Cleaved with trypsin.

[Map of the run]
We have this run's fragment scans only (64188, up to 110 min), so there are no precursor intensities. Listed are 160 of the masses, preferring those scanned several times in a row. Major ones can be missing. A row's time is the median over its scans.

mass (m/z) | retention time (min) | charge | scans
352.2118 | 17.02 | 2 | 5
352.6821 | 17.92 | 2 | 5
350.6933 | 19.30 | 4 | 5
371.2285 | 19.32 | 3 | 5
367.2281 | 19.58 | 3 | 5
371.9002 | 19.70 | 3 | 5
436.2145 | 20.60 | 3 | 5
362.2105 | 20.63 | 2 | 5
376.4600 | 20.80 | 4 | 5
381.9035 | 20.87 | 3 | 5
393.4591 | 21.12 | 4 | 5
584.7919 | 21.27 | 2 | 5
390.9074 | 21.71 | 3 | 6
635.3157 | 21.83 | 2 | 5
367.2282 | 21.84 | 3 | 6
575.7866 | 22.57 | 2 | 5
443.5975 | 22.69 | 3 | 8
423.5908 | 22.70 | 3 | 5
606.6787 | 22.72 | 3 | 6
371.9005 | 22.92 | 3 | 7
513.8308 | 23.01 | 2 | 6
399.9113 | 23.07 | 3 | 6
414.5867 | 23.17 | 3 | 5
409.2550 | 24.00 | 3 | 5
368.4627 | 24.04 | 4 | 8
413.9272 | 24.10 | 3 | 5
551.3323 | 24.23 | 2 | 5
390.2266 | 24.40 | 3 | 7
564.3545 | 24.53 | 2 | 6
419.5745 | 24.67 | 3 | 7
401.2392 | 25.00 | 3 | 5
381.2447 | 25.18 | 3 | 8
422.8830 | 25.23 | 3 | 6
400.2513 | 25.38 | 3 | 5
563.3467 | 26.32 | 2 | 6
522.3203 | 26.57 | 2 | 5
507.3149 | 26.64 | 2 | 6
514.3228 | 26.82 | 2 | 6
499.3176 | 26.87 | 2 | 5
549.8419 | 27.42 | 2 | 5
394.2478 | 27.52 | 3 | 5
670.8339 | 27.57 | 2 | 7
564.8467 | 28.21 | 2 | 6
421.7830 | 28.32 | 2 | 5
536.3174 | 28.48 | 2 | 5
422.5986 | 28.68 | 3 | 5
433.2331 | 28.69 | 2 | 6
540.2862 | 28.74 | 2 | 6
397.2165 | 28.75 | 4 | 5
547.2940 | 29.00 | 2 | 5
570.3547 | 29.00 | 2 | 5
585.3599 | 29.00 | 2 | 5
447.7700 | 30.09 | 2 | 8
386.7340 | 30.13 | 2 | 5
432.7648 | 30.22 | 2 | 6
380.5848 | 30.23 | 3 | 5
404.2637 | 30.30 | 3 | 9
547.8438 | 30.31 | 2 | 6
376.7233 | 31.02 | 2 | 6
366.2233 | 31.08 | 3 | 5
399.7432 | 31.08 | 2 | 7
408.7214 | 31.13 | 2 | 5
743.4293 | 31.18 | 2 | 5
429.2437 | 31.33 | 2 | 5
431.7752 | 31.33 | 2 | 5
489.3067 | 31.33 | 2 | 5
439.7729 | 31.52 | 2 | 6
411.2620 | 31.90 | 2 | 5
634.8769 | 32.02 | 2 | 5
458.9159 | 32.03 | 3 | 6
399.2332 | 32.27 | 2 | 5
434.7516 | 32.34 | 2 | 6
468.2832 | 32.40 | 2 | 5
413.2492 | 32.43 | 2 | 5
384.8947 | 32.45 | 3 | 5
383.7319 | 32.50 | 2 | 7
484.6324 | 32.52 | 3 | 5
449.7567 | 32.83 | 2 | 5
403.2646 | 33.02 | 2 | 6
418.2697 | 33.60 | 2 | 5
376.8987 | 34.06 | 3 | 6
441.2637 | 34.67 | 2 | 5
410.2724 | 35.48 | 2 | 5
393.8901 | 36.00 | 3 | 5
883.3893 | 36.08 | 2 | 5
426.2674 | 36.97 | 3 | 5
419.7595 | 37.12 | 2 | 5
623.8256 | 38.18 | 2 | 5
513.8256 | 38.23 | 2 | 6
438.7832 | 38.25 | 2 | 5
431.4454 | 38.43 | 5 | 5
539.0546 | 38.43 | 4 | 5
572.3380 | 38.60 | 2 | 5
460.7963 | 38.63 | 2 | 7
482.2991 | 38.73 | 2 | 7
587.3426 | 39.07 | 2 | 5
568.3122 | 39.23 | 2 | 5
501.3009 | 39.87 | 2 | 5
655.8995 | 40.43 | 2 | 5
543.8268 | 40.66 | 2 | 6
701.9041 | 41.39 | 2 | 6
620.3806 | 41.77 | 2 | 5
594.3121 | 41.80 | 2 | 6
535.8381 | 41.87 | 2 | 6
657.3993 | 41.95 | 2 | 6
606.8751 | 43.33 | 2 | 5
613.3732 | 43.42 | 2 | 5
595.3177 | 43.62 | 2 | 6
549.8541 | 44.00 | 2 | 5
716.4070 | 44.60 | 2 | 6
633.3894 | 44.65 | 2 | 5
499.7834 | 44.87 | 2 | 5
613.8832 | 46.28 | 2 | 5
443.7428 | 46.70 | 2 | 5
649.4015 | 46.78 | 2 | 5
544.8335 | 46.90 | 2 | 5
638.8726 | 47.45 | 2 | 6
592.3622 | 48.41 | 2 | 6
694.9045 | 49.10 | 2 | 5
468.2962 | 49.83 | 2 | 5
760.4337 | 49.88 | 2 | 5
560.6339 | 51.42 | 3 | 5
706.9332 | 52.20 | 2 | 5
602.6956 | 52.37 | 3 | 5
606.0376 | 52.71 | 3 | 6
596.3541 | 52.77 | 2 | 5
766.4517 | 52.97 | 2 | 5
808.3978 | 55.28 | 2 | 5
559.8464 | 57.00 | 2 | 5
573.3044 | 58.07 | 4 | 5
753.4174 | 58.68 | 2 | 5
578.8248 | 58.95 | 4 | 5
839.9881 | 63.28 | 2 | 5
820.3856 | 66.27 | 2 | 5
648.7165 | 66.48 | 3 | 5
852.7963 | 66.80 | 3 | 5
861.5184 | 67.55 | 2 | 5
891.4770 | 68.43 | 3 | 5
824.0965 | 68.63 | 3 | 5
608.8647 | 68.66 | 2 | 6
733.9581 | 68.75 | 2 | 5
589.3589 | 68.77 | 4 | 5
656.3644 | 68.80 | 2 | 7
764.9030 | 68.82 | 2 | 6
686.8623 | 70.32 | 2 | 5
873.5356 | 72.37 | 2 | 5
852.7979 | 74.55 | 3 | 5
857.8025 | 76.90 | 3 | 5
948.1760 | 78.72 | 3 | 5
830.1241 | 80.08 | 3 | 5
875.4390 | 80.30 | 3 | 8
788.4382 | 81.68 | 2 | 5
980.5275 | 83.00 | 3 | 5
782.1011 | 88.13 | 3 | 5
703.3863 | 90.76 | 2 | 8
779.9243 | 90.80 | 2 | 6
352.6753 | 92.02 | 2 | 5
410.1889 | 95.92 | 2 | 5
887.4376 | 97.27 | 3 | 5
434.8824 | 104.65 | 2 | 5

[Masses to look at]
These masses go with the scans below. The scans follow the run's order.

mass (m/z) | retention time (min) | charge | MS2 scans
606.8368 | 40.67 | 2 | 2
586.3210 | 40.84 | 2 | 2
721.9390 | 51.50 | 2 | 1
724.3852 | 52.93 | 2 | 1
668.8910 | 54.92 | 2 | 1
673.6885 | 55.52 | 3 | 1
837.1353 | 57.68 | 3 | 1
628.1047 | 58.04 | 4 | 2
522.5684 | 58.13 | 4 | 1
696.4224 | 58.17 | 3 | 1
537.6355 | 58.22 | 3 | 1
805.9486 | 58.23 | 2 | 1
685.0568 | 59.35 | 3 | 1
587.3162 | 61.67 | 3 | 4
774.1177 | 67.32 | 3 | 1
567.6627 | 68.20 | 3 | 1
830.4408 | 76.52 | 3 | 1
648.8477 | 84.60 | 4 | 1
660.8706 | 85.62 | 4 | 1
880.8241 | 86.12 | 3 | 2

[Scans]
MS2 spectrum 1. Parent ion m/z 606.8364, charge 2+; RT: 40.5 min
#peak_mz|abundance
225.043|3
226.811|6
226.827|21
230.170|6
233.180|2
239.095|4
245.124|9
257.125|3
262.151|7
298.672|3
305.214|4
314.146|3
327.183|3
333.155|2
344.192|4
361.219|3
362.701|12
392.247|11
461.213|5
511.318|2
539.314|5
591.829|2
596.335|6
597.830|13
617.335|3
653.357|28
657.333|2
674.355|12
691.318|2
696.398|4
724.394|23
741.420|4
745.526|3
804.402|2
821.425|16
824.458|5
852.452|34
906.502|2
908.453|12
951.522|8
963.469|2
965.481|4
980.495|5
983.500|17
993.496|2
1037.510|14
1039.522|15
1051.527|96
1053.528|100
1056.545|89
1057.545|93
Fragment annotation: 245.124 is y2-NH3 | 257.125 is GAQ internal | 262.151 is y2 | 305.214 is whole tag | 314.146 is GGAQ internal | 333.155 is FGGA internal | 344.192 is y3-NH3 | 361.219 is y3 | 392.247 is b1 | 511.318 is a2 | 539.314 is b2 | 596.335 is b3 | 597.830 is p-H2O^2+ | 617.335 is y6 | 653.357 is b4 | 657.333 is y7-NH3 | 674.355 is y7 | 696.398 is a5 | 724.394 is b5 | 804.402 is y8-NH3 | 821.425 is y8 | 824.458 is a6 | 852.452 is b6 | 951.522 is b7
Best hit: [+304.2071]-SFGGAQVSR
Match confidence: high

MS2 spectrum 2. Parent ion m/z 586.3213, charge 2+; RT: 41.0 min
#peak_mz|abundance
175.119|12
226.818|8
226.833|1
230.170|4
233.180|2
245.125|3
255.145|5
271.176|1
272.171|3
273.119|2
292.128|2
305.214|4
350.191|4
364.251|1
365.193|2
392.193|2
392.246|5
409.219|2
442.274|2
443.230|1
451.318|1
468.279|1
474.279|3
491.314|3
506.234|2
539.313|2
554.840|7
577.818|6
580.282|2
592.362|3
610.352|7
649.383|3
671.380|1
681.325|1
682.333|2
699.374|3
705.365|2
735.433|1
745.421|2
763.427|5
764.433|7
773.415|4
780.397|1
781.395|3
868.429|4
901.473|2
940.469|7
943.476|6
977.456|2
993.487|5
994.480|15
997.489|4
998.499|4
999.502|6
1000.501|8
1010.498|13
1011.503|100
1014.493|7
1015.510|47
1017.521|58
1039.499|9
Fragment annotation: 175.119 is y1 | 245.125 is y2-NH3 | 305.214 is whole tag | 364.251 is a1 | 392.193 is y3-NH3 | 392.246 is b1 | 409.219 is y3 | 491.314 is b2 | 506.234 is y4-NH3 | 580.282 is y5 | 592.362 is b3 | 649.383 is b4 | 681.325 is y6 | 735.433 is a5 | 745.421 is b5-H2O | 763.427 is b5 | 780.397 is y7
Best hit: [+304.2071]-SVTGNFSR
Match confidence: fairly high

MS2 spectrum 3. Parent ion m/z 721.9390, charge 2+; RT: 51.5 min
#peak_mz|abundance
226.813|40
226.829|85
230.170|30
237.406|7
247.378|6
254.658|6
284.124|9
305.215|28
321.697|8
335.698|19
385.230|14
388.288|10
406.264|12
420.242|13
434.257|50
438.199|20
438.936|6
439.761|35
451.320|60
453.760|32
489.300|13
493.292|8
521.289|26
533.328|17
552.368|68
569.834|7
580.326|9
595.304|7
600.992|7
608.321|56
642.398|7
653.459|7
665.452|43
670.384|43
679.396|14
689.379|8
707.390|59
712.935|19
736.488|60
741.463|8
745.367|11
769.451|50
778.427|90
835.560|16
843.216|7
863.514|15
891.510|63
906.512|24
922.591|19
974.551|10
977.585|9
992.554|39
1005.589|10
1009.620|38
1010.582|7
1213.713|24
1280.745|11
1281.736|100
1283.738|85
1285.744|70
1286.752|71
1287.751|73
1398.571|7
Fragment annotation: 305.215 is whole tag | 406.264 is a1 | 434.257 is b1 | 451.320 is y1 | 493.292 is a2 | 521.289 is b2 | 552.368 is y2 | 580.326 is a3 | 608.321 is b3 | 665.452 is y3 | 679.396 is a4 | 689.379 is b4-H2O | 707.390 is b4 | 712.935 is p-H2O^2+ | 736.488 is y4 | 778.427 is b5 | 835.560 is y5 | 863.514 is a6 | 891.510 is b6 | 922.591 is y6 | 974.551 is b7-H2O | 992.554 is b7 | 1009.620 is y7
Best hit: [+304.2071]-ESSVALTK[+304.2071]
Match confidence: high

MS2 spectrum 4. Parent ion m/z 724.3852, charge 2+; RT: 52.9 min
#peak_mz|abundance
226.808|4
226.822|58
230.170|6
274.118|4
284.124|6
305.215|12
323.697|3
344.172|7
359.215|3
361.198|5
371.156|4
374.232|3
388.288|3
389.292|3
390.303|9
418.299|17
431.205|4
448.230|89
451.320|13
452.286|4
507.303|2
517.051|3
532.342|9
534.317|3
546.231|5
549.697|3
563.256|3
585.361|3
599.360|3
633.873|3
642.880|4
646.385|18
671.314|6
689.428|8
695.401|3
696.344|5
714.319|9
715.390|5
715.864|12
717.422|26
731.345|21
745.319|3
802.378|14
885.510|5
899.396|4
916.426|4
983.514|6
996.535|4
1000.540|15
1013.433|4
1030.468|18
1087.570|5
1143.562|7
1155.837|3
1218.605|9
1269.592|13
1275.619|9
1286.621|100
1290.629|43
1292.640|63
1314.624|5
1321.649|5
Fragment annotation: 274.118 is SW internal | 284.124 is PAD internal | 305.215 is whole tag | 344.172 is y2-NH3 | 361.198 is y2 | 371.156 is PADS internal | 390.303 is a1 | 418.299 is b1 | 431.205 is y3-NH3 | 448.230 is y3 | 532.342 is b2 | 546.231 is y4-NH3 | 563.256 is y4 | 646.385 is b3 | 689.428 is a4 | 714.319 is y6-NH3 | 715.864 is p-NH3^2+ | 717.422 is b4 | 731.345 is y6 | 802.378 is y7 | 885.510 is b6 | 899.396 is y8-NH3 | 916.426 is y8 | 983.514 is b7-NH3 | 1000.540 is b7 | 1030.468 is y9 | 1087.570 is b8
Best hit: [+304.2071]-LNNAPADSWR
Match confidence: high

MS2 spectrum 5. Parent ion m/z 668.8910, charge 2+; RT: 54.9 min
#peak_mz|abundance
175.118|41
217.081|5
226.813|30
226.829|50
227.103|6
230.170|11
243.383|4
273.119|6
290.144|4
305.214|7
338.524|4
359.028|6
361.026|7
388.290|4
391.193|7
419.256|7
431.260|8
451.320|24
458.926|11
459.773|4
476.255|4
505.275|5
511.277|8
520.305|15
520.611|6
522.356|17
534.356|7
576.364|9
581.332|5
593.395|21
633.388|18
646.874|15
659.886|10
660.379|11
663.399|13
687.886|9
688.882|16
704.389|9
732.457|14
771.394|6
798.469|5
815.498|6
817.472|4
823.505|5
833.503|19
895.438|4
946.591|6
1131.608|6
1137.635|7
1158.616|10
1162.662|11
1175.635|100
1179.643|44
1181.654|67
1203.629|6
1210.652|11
Fragment annotation: 175.118 is y1 | 273.119 is y2-NH3 | 290.144 is y2 | 305.214 is whole tag | 391.193 is y3 | 419.256 is b1 | 520.305 is b2 | 633.388 is b3 | 659.886 is p-H2O^2+ | 660.379 is p-NH3^2+ | 704.389 is y6 | 732.457 is b4 | 815.498 is b5-H2O | 817.472 is y7 | 833.503 is b5 | 946.591 is b6 | 1162.662 is b8
Best hit: [+304.2071]-NTIVTITDR
Match confidence: high

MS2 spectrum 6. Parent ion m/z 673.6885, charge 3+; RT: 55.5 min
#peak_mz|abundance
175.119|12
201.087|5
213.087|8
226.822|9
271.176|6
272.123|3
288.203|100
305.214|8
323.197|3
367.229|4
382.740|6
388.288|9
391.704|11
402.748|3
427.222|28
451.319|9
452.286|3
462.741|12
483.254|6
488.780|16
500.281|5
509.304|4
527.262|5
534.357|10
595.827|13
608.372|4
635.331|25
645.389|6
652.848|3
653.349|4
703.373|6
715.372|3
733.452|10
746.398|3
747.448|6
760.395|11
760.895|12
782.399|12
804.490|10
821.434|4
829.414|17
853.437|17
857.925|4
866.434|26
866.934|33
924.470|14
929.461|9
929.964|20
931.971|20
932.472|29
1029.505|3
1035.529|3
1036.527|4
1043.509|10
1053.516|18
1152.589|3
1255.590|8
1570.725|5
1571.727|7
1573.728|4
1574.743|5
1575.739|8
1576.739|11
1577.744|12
Fragment annotation: 175.119 is y1 | 271.176 is y2-NH3 | 288.203 is y2 | 305.214 is whole tag | 382.740 is b4^2+ | 452.286 is b1 | 483.254 is y4-NH3 | 488.780 is b6^2+ | 500.281 is y4 | 509.304 is b2 | 595.827 is b8^2+ | 608.372 is b3 | 652.848 is b9^2+ | 653.349 is b9^2+ isotope | 703.373 is b10^2+ | 715.372 is y6 | 747.448 is b4-NH3 | 760.395 is b11^2+ | 760.895 is b11^2+ isotope | 829.414 is y7 | 857.925 is b13-NH3^2+ | 866.434 is b13^2+ | 866.934 is b13^2+ isotope | 1043.509 is y9 | 1255.590 is y11
Best hit: [+304.2071]-FGVRPDVDNTNPDLR
Match confidence: high

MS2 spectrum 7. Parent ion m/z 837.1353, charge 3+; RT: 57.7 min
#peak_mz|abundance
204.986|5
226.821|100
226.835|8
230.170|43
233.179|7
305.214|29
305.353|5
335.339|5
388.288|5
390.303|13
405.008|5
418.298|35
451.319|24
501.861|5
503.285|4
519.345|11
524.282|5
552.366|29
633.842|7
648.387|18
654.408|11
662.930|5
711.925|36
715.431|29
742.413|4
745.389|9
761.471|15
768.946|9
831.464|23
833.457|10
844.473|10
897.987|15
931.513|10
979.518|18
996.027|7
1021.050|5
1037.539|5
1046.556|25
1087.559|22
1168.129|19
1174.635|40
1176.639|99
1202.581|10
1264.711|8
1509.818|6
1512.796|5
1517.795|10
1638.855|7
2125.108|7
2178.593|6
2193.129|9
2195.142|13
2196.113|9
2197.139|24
Fragment annotation: 305.214 is whole tag | 390.303 is a1 | 418.298 is b1 | 451.319 is y1 | 519.345 is b2 | 552.366 is y2 | 648.387 is b3 | 654.408 is b6^2+ | 711.925 is b7^2+ | 715.431 is y3 | 761.471 is b4 | 768.946 is b8^2+ | 831.464 is p-NH3^3+ | 833.457 is b9^2+ | 844.473 is y4 | 897.987 is b10^2+ | 931.513 is y10^2+ | 979.518 is b11^2+ | 996.027 is y11^2+ | 1021.050 is b12-H2O^2+ | 1037.539 is y12-H2O^2+ | 1046.556 is y12^2+ | 1087.559 is y6 | 1202.581 is y7
Best hit: [+304.2071]-ITEINK[+304.2071]DNEEYTK[+304.2071]
Match confidence: high

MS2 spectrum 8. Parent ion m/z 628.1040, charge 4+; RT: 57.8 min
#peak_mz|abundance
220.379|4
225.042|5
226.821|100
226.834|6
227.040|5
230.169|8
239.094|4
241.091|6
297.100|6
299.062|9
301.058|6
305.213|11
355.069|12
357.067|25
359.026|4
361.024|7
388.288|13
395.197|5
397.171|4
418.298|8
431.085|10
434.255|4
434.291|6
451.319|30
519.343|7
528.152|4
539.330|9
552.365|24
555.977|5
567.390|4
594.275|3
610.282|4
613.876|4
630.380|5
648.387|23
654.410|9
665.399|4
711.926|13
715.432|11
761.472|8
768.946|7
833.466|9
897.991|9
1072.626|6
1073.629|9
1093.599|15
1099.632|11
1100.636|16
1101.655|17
Same neutral mass as scan 7, at another charge and at about the same time. Recurring here: scan 7's b6^2+, b7^2+, b8^2+, b9^2+, b10^2+, y1, y2 and y3.
Fragment annotation: 305.213 is whole tag | 418.298 is b1 | 434.291 is y1-NH3 | 451.319 is y1 | 519.343 is b2 | 552.365 is y2 | 630.380 is b3-H2O | 648.387 is b3 | 654.410 is b6^2+ | 711.926 is b7^2+ | 715.432 is y3 | 761.472 is b4 | 768.946 is b8^2+ | 833.466 is b9^2+ | 897.991 is b10^2+
Best hit: [+304.2071]-ITEINK[+304.2071]DNEEYTK[+304.2071]
Match confidence: high

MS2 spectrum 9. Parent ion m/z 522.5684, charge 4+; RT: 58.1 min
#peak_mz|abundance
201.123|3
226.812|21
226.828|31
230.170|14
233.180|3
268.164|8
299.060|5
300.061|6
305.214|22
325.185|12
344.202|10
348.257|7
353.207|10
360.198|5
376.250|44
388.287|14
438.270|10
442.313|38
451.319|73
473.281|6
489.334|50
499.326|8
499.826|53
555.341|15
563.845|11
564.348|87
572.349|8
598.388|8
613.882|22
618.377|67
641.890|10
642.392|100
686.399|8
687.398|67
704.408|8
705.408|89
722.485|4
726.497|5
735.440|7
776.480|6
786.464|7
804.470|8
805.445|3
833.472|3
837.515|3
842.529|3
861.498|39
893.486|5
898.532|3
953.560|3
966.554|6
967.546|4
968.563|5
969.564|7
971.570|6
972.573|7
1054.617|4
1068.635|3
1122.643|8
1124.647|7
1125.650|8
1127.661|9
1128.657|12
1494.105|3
Fragment annotation: 305.214 is whole tag | 348.257 is a1 | 376.250 is b1 | 442.313 is y2^2+ | 451.319 is y1 | 489.334 is b2 | 499.826 is y3^2+ | 555.341 is y4-H2O^2+ | 564.348 is y4^2+ | 613.882 is y5^2+ | 618.377 is b3 | 642.392 is y6^2+ | 687.398 is b4-H2O | 705.408 is b4 | 735.440 is y8^2+ | 776.480 is a5 | 786.464 is b5-H2O | 804.470 is b5 | 861.498 is b6
Best hit: [+304.2071]-ALESVGVEDK[+304.2071]K[+304.2071]
Match confidence: high
Likely co-fragmented peptide: [+304.2071]-TLESSAVVIGQR (3+), giving 360.198 is y3 | 473.281 is y4 | 572.349 is y5 | 893.486 is b6

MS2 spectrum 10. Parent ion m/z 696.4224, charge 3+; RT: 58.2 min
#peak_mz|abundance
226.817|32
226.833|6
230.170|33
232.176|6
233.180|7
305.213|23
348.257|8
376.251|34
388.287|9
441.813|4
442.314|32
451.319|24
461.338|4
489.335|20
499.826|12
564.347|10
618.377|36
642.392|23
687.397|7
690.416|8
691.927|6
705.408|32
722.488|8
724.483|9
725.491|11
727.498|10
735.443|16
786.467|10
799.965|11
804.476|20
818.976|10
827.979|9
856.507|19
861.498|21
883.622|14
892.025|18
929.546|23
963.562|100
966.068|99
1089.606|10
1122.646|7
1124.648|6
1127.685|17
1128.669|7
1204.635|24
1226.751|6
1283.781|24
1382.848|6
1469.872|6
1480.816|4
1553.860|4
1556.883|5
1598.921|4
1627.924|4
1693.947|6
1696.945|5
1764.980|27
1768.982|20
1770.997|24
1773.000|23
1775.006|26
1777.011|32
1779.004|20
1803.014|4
The same neutral mass as scan 9, at another charge and at about the same time. Recurring here: scan 9's b5, b6, y1, y2^2+, y3^2+, y4^2+, y6^2+ and y8^2+.
Fragment annotation: 305.213 is whole tag | 348.257 is a1 | 376.251 is b1 | 442.314 is y2^2+ | 451.319 is y1 | 461.338 is a2 | 489.335 is b2 | 499.826 is y3^2+ | 564.347 is y4^2+ | 618.377 is b3 | 642.392 is y6^2+ | 687.397 is b4-H2O | 690.416 is p-H2O^3+ | 691.927 is y7^2+ | 705.408 is b4 | 735.443 is y8^2+ | 786.467 is b5-H2O | 799.965 is y9^2+ | 804.476 is b5 | 818.976 is b10^2+ | 856.507 is y10^2+ | 861.498 is b6 | 883.622 is y2 | 1089.606 is b8 | 1127.685 is y4 | 1204.635 is b9 | 1226.751 is y5 | 1283.781 is y6 | 1382.848 is y7 | 1469.872 is y8 | 1598.921 is y9
Best hit: [+304.2071]-ALESVGVEDK[+304.2071]K[+304.2071]
Match confidence: high

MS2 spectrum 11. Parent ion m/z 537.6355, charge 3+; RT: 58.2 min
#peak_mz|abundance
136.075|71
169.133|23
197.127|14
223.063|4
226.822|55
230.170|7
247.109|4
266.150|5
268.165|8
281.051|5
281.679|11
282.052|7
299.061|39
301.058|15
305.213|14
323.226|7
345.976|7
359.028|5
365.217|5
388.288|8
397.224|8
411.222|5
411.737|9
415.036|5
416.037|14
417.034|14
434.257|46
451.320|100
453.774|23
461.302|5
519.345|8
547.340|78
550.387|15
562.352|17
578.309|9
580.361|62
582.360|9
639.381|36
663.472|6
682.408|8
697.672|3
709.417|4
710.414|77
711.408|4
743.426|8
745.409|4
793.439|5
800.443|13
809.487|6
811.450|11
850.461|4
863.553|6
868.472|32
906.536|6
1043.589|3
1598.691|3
Fragment annotation: 136.075 is imm Y | 281.679 is y2-H2O^2+ | 305.213 is whole tag | 434.257 is b1 | 451.320 is y1 | 519.345 is a2 | 547.340 is b2 | 562.352 is y2-H2O | 580.361 is y2 | 682.408 is a3 | 743.426 is y3 | 793.439 is b4-H2O | 800.443 is y4 | 811.450 is b4 | 850.461 is b5-H2O | 868.472 is b5
Best hit: [+304.2071]-Q[+0.9840]LYTGYEK[+304.2071]
Match confidence: high

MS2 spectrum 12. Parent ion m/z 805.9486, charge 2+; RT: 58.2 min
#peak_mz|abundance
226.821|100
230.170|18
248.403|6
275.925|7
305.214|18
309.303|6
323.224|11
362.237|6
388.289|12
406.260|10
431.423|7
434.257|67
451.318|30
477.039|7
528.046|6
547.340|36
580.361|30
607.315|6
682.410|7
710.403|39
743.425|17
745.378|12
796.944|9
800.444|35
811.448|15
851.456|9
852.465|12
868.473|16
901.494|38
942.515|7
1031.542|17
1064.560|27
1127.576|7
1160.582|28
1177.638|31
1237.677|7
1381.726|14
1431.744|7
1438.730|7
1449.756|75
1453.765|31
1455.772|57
The same neutral mass as scan 11, in a different charge state and at about the same time. Shared peaks include scan 11's b1, b2, b4, b5, y1, y2, y3 and y4.
Fragment annotation: 305.214 is whole tag | 406.260 is a1 | 434.257 is b1 | 451.318 is y1 | 547.340 is b2 | 580.361 is y2 | 682.410 is a3 | 710.403 is b3 | 743.425 is y3 | 796.944 is p-H2O^2+ | 800.444 is y4 | 811.448 is b4 | 868.473 is b5 | 901.494 is y5 | 1031.542 is b6 | 1064.560 is y6 | 1160.582 is b7 | 1177.638 is y7
Best hit: [+304.2071]-Q[+0.9840]LYTGYEK[+304.2071]
Match confidence: high

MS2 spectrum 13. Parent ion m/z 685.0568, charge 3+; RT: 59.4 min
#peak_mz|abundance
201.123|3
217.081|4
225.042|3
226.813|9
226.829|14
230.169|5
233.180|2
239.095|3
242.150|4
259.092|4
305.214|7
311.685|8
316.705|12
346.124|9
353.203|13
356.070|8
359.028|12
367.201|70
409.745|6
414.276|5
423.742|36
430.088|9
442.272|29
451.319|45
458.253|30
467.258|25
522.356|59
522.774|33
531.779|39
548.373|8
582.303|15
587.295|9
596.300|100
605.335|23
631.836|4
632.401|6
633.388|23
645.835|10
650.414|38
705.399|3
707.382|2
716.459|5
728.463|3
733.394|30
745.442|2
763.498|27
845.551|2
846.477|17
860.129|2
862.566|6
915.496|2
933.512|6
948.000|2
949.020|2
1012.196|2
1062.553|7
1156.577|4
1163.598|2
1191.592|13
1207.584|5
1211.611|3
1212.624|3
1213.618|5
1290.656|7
Fragment annotation: 201.123 is LS internal | 217.081 is SE internal | 242.150 is QL internal | 259.092 is EE internal | 305.214 is whole tag | 346.124 is SEE internal | 367.201 is b3^2+ | 414.276 is a1 | 423.742 is b4^2+ | 442.272 is b1 | 451.319 is y1 | 458.253 is b5-H2O^2+ | 467.258 is b5^2+ | 522.356 is y2 | 522.774 is b6-H2O^2+ | 531.779 is b6^2+ | 587.295 is b7-H2O^2+ | 596.300 is b7^2+ | 605.335 is b2 | 632.401 is y3-H2O | 633.388 is y3-NH3 | 645.835 is b8^2+ | 650.414 is y3 | 705.399 is a3 | 733.394 is b3 | 763.498 is y4 | 846.477 is b4 | 862.566 is y5 | 915.496 is b5-H2O | 933.512 is b5 | 1062.553 is b6 | 1163.598 is a7 | 1191.592 is b7 | 1290.656 is b8
Best hit: [+304.2071]-HYQLSEEVIQAK[+304.2071]
Match confidence: high

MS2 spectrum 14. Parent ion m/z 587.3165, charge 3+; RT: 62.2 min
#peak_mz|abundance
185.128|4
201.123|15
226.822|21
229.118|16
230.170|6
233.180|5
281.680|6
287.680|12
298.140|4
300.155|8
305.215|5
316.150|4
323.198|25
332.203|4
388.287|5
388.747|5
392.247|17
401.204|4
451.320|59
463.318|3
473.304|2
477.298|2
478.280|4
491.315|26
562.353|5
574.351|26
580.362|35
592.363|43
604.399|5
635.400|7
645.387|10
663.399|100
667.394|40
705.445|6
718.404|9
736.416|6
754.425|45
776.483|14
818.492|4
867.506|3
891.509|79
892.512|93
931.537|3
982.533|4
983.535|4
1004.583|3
Fragment annotation: none
Best hit: unknown
Part of the spectrum fits: [+304.2071]-SVTAIDISSEK[+304.2071] (3+), giving 451.320 is y1 | 491.315 is b2 | 580.362 is y2 | 592.363 is b3 | 663.399 is b4 | 667.394 is y3 | 754.425 is y4 | 776.483 is b5 | 867.506 is y5 | 891.509 is b6 | 982.533 is y6

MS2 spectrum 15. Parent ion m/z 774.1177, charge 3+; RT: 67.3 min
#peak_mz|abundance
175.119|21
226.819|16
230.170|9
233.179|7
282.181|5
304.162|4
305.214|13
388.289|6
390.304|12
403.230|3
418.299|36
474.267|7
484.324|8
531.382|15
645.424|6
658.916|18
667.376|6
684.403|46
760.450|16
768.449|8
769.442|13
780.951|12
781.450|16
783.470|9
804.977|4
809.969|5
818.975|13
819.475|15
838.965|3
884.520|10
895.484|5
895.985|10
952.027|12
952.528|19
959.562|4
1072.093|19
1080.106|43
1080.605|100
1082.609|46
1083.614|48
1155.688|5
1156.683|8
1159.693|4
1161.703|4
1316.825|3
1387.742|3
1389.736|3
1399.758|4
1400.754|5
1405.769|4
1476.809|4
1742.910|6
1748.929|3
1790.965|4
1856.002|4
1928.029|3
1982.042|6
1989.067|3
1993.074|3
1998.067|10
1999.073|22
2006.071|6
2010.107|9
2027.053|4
Fragment annotation: 175.119 is y1 | 282.181 is PLA internal | 304.162 is y2 | 305.214 is whole tag | 390.304 is a1 | 403.230 is y3 | 418.299 is b1 | 474.267 is y4 | 531.382 is b2 | 645.424 is b3 | 658.916 is y9^2+ | 667.376 is y6-NH3 | 684.403 is y6 | 760.450 is b4 | 768.449 is p-NH3^3+ | 769.442 is b8^2+ | 780.951 is y11^2+ | 781.450 is y11^2+ isotope | 783.470 is y7 | 809.969 is b9-H2O^2+ | 818.975 is b9^2+ | 819.475 is b9^2+ isotope | 884.520 is y8 | 895.484 is y13^2+ | 895.985 is y13^2+ isotope | 952.027 is y14^2+ | 952.528 is y14^2+ isotope | 959.562 is b12^2+ | 1316.825 is y9
Best hit: [+304.2071]-IINDEDK[+304.2071]TVPLAVER
Match confidence: high

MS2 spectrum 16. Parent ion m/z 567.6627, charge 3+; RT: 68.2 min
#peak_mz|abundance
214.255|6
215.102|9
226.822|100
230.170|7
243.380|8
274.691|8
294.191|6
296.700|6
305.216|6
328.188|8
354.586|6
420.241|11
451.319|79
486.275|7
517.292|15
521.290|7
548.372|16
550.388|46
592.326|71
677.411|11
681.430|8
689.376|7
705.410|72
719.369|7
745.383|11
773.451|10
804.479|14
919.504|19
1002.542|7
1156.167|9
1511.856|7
Fragment annotation: 215.102 is VD internal | 305.216 is whole tag | 328.188 is IVD internal | 451.319 is y1 | 550.388 is y2 | 592.326 is b3 | 677.411 is a4 | 681.430 is y3 | 705.410 is b4 | 804.479 is b5 | 919.504 is b6 | 1002.542 is b7-H2O
Best hit: [+304.2071]-GTEIVDTMVK[+304.2071]
Match confidence: high

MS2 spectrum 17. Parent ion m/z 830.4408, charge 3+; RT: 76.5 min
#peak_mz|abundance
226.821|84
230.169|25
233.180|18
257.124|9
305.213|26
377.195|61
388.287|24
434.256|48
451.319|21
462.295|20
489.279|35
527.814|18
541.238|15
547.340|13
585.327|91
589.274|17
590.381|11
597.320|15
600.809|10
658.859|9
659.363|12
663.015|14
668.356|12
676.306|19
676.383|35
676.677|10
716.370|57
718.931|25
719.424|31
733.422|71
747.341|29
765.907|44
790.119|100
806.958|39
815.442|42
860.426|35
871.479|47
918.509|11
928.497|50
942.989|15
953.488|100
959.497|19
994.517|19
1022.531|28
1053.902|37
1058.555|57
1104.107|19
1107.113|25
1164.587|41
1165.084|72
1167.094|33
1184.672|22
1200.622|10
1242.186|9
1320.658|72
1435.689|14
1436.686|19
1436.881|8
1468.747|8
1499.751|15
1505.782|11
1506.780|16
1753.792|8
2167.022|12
Fragment annotation: 305.213 is whole tag | 377.195 is y3 | 462.295 is b3^2+ | 527.814 is b4^2+ | 585.327 is b5^2+ | 589.274 is y5 | 658.859 is b6^2+ | 659.363 is b6^2+ isotope | 676.306 is y6 | 716.370 is b7^2+ | 747.341 is y7 | 765.907 is b8^2+ | 815.442 is b9^2+ | 860.426 is y8 | 959.497 is y9 | 1058.555 is y10 | 1320.658 is y12 | 1435.689 is y13 | 1436.686 is y13 isotope
Best hit: [+304.2071]-K[+304.2071]GEMN[+0.9840]FDVVIASPDAMR
Match confidence: high

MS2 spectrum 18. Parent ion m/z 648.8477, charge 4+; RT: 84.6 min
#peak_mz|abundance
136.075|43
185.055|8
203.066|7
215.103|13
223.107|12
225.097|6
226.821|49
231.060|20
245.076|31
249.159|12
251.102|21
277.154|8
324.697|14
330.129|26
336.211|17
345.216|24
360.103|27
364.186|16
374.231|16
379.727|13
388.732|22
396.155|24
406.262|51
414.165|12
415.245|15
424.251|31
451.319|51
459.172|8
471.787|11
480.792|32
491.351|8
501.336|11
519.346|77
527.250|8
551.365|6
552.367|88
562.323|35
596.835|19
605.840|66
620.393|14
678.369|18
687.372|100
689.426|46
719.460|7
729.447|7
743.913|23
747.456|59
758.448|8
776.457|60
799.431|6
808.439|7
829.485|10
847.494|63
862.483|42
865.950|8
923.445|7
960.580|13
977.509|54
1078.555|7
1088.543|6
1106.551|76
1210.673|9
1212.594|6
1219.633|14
Fragment annotation: 136.075 is imm Y | 203.066 is DD-CO internal | 215.103 is VD internal | 223.107 is YS-CO internal | 225.097 is SH internal | 231.060 is DD internal | 245.076 is DE internal | 249.159 is LY-CO internal | 251.102 is YS internal | 277.154 is LY internal | 330.129 is VDD internal | 336.211 is y3-H2O^2+ | 345.216 is y3^2+ | 360.103 is DDE internal | 364.186 is LYS internal | 379.727 is y4-H2O^2+ | 388.732 is y4^2+ | 396.155 is YSY-H2O internal | 406.262 is b1 | 414.165 is YSY internal | 415.245 is y5-H2O^2+ | 424.251 is y5^2+ | 451.319 is y1 | 459.172 is EVDD internal | 471.787 is y6-H2O^2+ | 480.792 is y6^2+ | 491.351 is a2 | 501.336 is b2-H2O | 519.346 is b2 | 527.250 is LYSY internal | 552.367 is y2 | 562.323 is y7^2+ | 596.835 is y8-H2O^2+ | 605.840 is y8^2+ | 620.393 is a3 | 678.369 is y9-H2O^2+ | 687.372 is y9^2+ | 689.426 is y3 | 719.460 is a4 | 729.447 is b4-H2O | 743.913 is y10^2+ | 747.456 is b4 | 758.448 is y4-H2O | 776.457 is y4 | 799.431 is y11-H2O^2+ | 808.439 is y11^2+ | 829.485 is y5-H2O | 847.494 is y5 | 862.483 is b5 | 865.950 is y12^2+ | 960.580 is y6 | 977.509 is b6 | 1078.555 is a7 | 1088.543 is b7-H2O | 1106.551 is b7 | 1210.673 is y8 | 1219.633 is b8
Best hit: [+304.2071]-TIEVDDELYSYIASHTK[+304.2071]
Match confidence: high

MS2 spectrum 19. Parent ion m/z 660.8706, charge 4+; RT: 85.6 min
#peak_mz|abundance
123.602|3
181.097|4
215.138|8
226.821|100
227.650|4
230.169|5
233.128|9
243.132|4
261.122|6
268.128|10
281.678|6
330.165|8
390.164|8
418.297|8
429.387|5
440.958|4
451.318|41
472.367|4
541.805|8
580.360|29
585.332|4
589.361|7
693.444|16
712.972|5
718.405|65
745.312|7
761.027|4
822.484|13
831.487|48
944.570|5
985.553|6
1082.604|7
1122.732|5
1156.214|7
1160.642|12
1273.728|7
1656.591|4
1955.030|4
Fragment annotation: 215.138 is IT internal | 233.128 is PY-CO internal | 243.132 is EI internal | 261.122 is PY internal | 281.678 is y2-H2O^2+ | 330.165 is ITD internal | 390.164 is PYE internal | 418.297 is b1 | 451.318 is y1 | 541.805 is y6^2+ | 580.360 is y2 | 589.361 is b3 | 693.444 is y3 | 718.405 is b4 | 822.484 is y4 | 831.487 is b5 | 944.570 is b6 | 985.553 is y5 | 1082.604 is y6 | 1160.642 is b8 | 1273.728 is b9
Best hit: [+304.2071]-LNGEIITDLPTSPYELEK[+304.2071]
Match confidence: high

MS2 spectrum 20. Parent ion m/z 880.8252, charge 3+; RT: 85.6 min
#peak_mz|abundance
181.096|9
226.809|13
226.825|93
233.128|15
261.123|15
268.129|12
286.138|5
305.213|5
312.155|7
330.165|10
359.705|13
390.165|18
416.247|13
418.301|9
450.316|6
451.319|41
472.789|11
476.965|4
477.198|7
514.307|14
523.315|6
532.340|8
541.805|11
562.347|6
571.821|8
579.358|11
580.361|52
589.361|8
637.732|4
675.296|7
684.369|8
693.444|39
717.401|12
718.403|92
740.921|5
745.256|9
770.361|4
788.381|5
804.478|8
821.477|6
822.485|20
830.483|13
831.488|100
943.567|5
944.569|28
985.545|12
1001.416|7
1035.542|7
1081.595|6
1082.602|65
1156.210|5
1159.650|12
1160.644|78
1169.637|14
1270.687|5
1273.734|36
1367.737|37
Same neutral mass as scan 19, in a different charge state and at about the same time. Shared peaks include that scan's b9, y1, y2, y3, y4, y5, y6 and y6^2+.
Fragment annotation: 233.128 is PY-CO internal | 261.123 is PY internal | 268.129 is PTS-H2O internal | 286.138 is PTS internal | 305.213 is whole tag | 312.155 is ITD-H2O internal | 330.165 is ITD internal | 390.165 is PYE internal | 418.301 is b1 | 451.319 is y1 | 477.198 is SPYE internal | 532.340 is b2 | 541.805 is y6^2+ | 562.347 is y2-H2O | 580.361 is y2 | 589.361 is b3 | 675.296 is PTSPYE internal | 684.369 is y9^2+ | 693.444 is y3 | 718.403 is b4 | 804.478 is y4-H2O | 822.485 is y4 | 831.488 is b5 | 944.569 is b6 | 985.545 is y5 | 1082.602 is y6 | 1160.644 is b8 | 1169.637 is y7 | 1270.687 is y8 | 1273.734 is b9 | 1367.737 is y9
Best hit: [+304.2071]-LNGEIITDLPTSPYELEK[+304.2071]
Match confidence: high

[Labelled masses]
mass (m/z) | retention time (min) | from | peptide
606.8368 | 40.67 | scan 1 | [+304.2071]-SFGGAQVSR
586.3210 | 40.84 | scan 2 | [+304.2071]-SVTGNFSR
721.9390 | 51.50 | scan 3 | [+304.2071]-ESSVALTK[+304.2071]
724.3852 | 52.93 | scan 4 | [+304.2071]-LNNAPADSWR
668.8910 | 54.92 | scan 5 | [+304.2071]-NTIVTITDR
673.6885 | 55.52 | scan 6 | [+304.2071]-FGVRPDVDNTNPDLR
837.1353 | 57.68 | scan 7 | [+304.2071]-ITEINK[+304.2071]DNEEYTK[+304.2071]
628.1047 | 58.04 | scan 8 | [+304.2071]-ITEINK[+304.2071]DNEEYTK[+304.2071]
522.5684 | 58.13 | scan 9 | [+304.2071]-ALESVGVEDK[+304.2071]K[+304.2071]
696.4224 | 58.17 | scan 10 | [+304.2071]-ALESVGVEDK[+304.2071]K[+304.2071]
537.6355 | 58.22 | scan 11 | [+304.2071]-Q[+0.9840]LYTGYEK[+304.2071]
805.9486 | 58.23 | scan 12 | [+304.2071]-Q[+0.9840]LYTGYEK[+304.2071]
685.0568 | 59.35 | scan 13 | [+304.2071]-HYQLSEEVIQAK[+304.2071]
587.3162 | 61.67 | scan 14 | not assigned
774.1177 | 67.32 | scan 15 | [+304.2071]-IINDEDK[+304.2071]TVPLAVER
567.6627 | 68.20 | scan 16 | [+304.2071]-GTEIVDTMVK[+304.2071]
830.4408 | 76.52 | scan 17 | [+304.2071]-K[+304.2071]GEMN[+0.9840]FDVVIASPDAMR
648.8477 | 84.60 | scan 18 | [+304.2071]-TIEVDDELYSYIASHTK[+304.2071]
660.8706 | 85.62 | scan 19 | [+304.2071]-LNGEIITDLPTSPYELEK[+304.2071]
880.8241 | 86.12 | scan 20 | [+304.2071]-LNGEIITDLPTSPYELEK[+304.2071]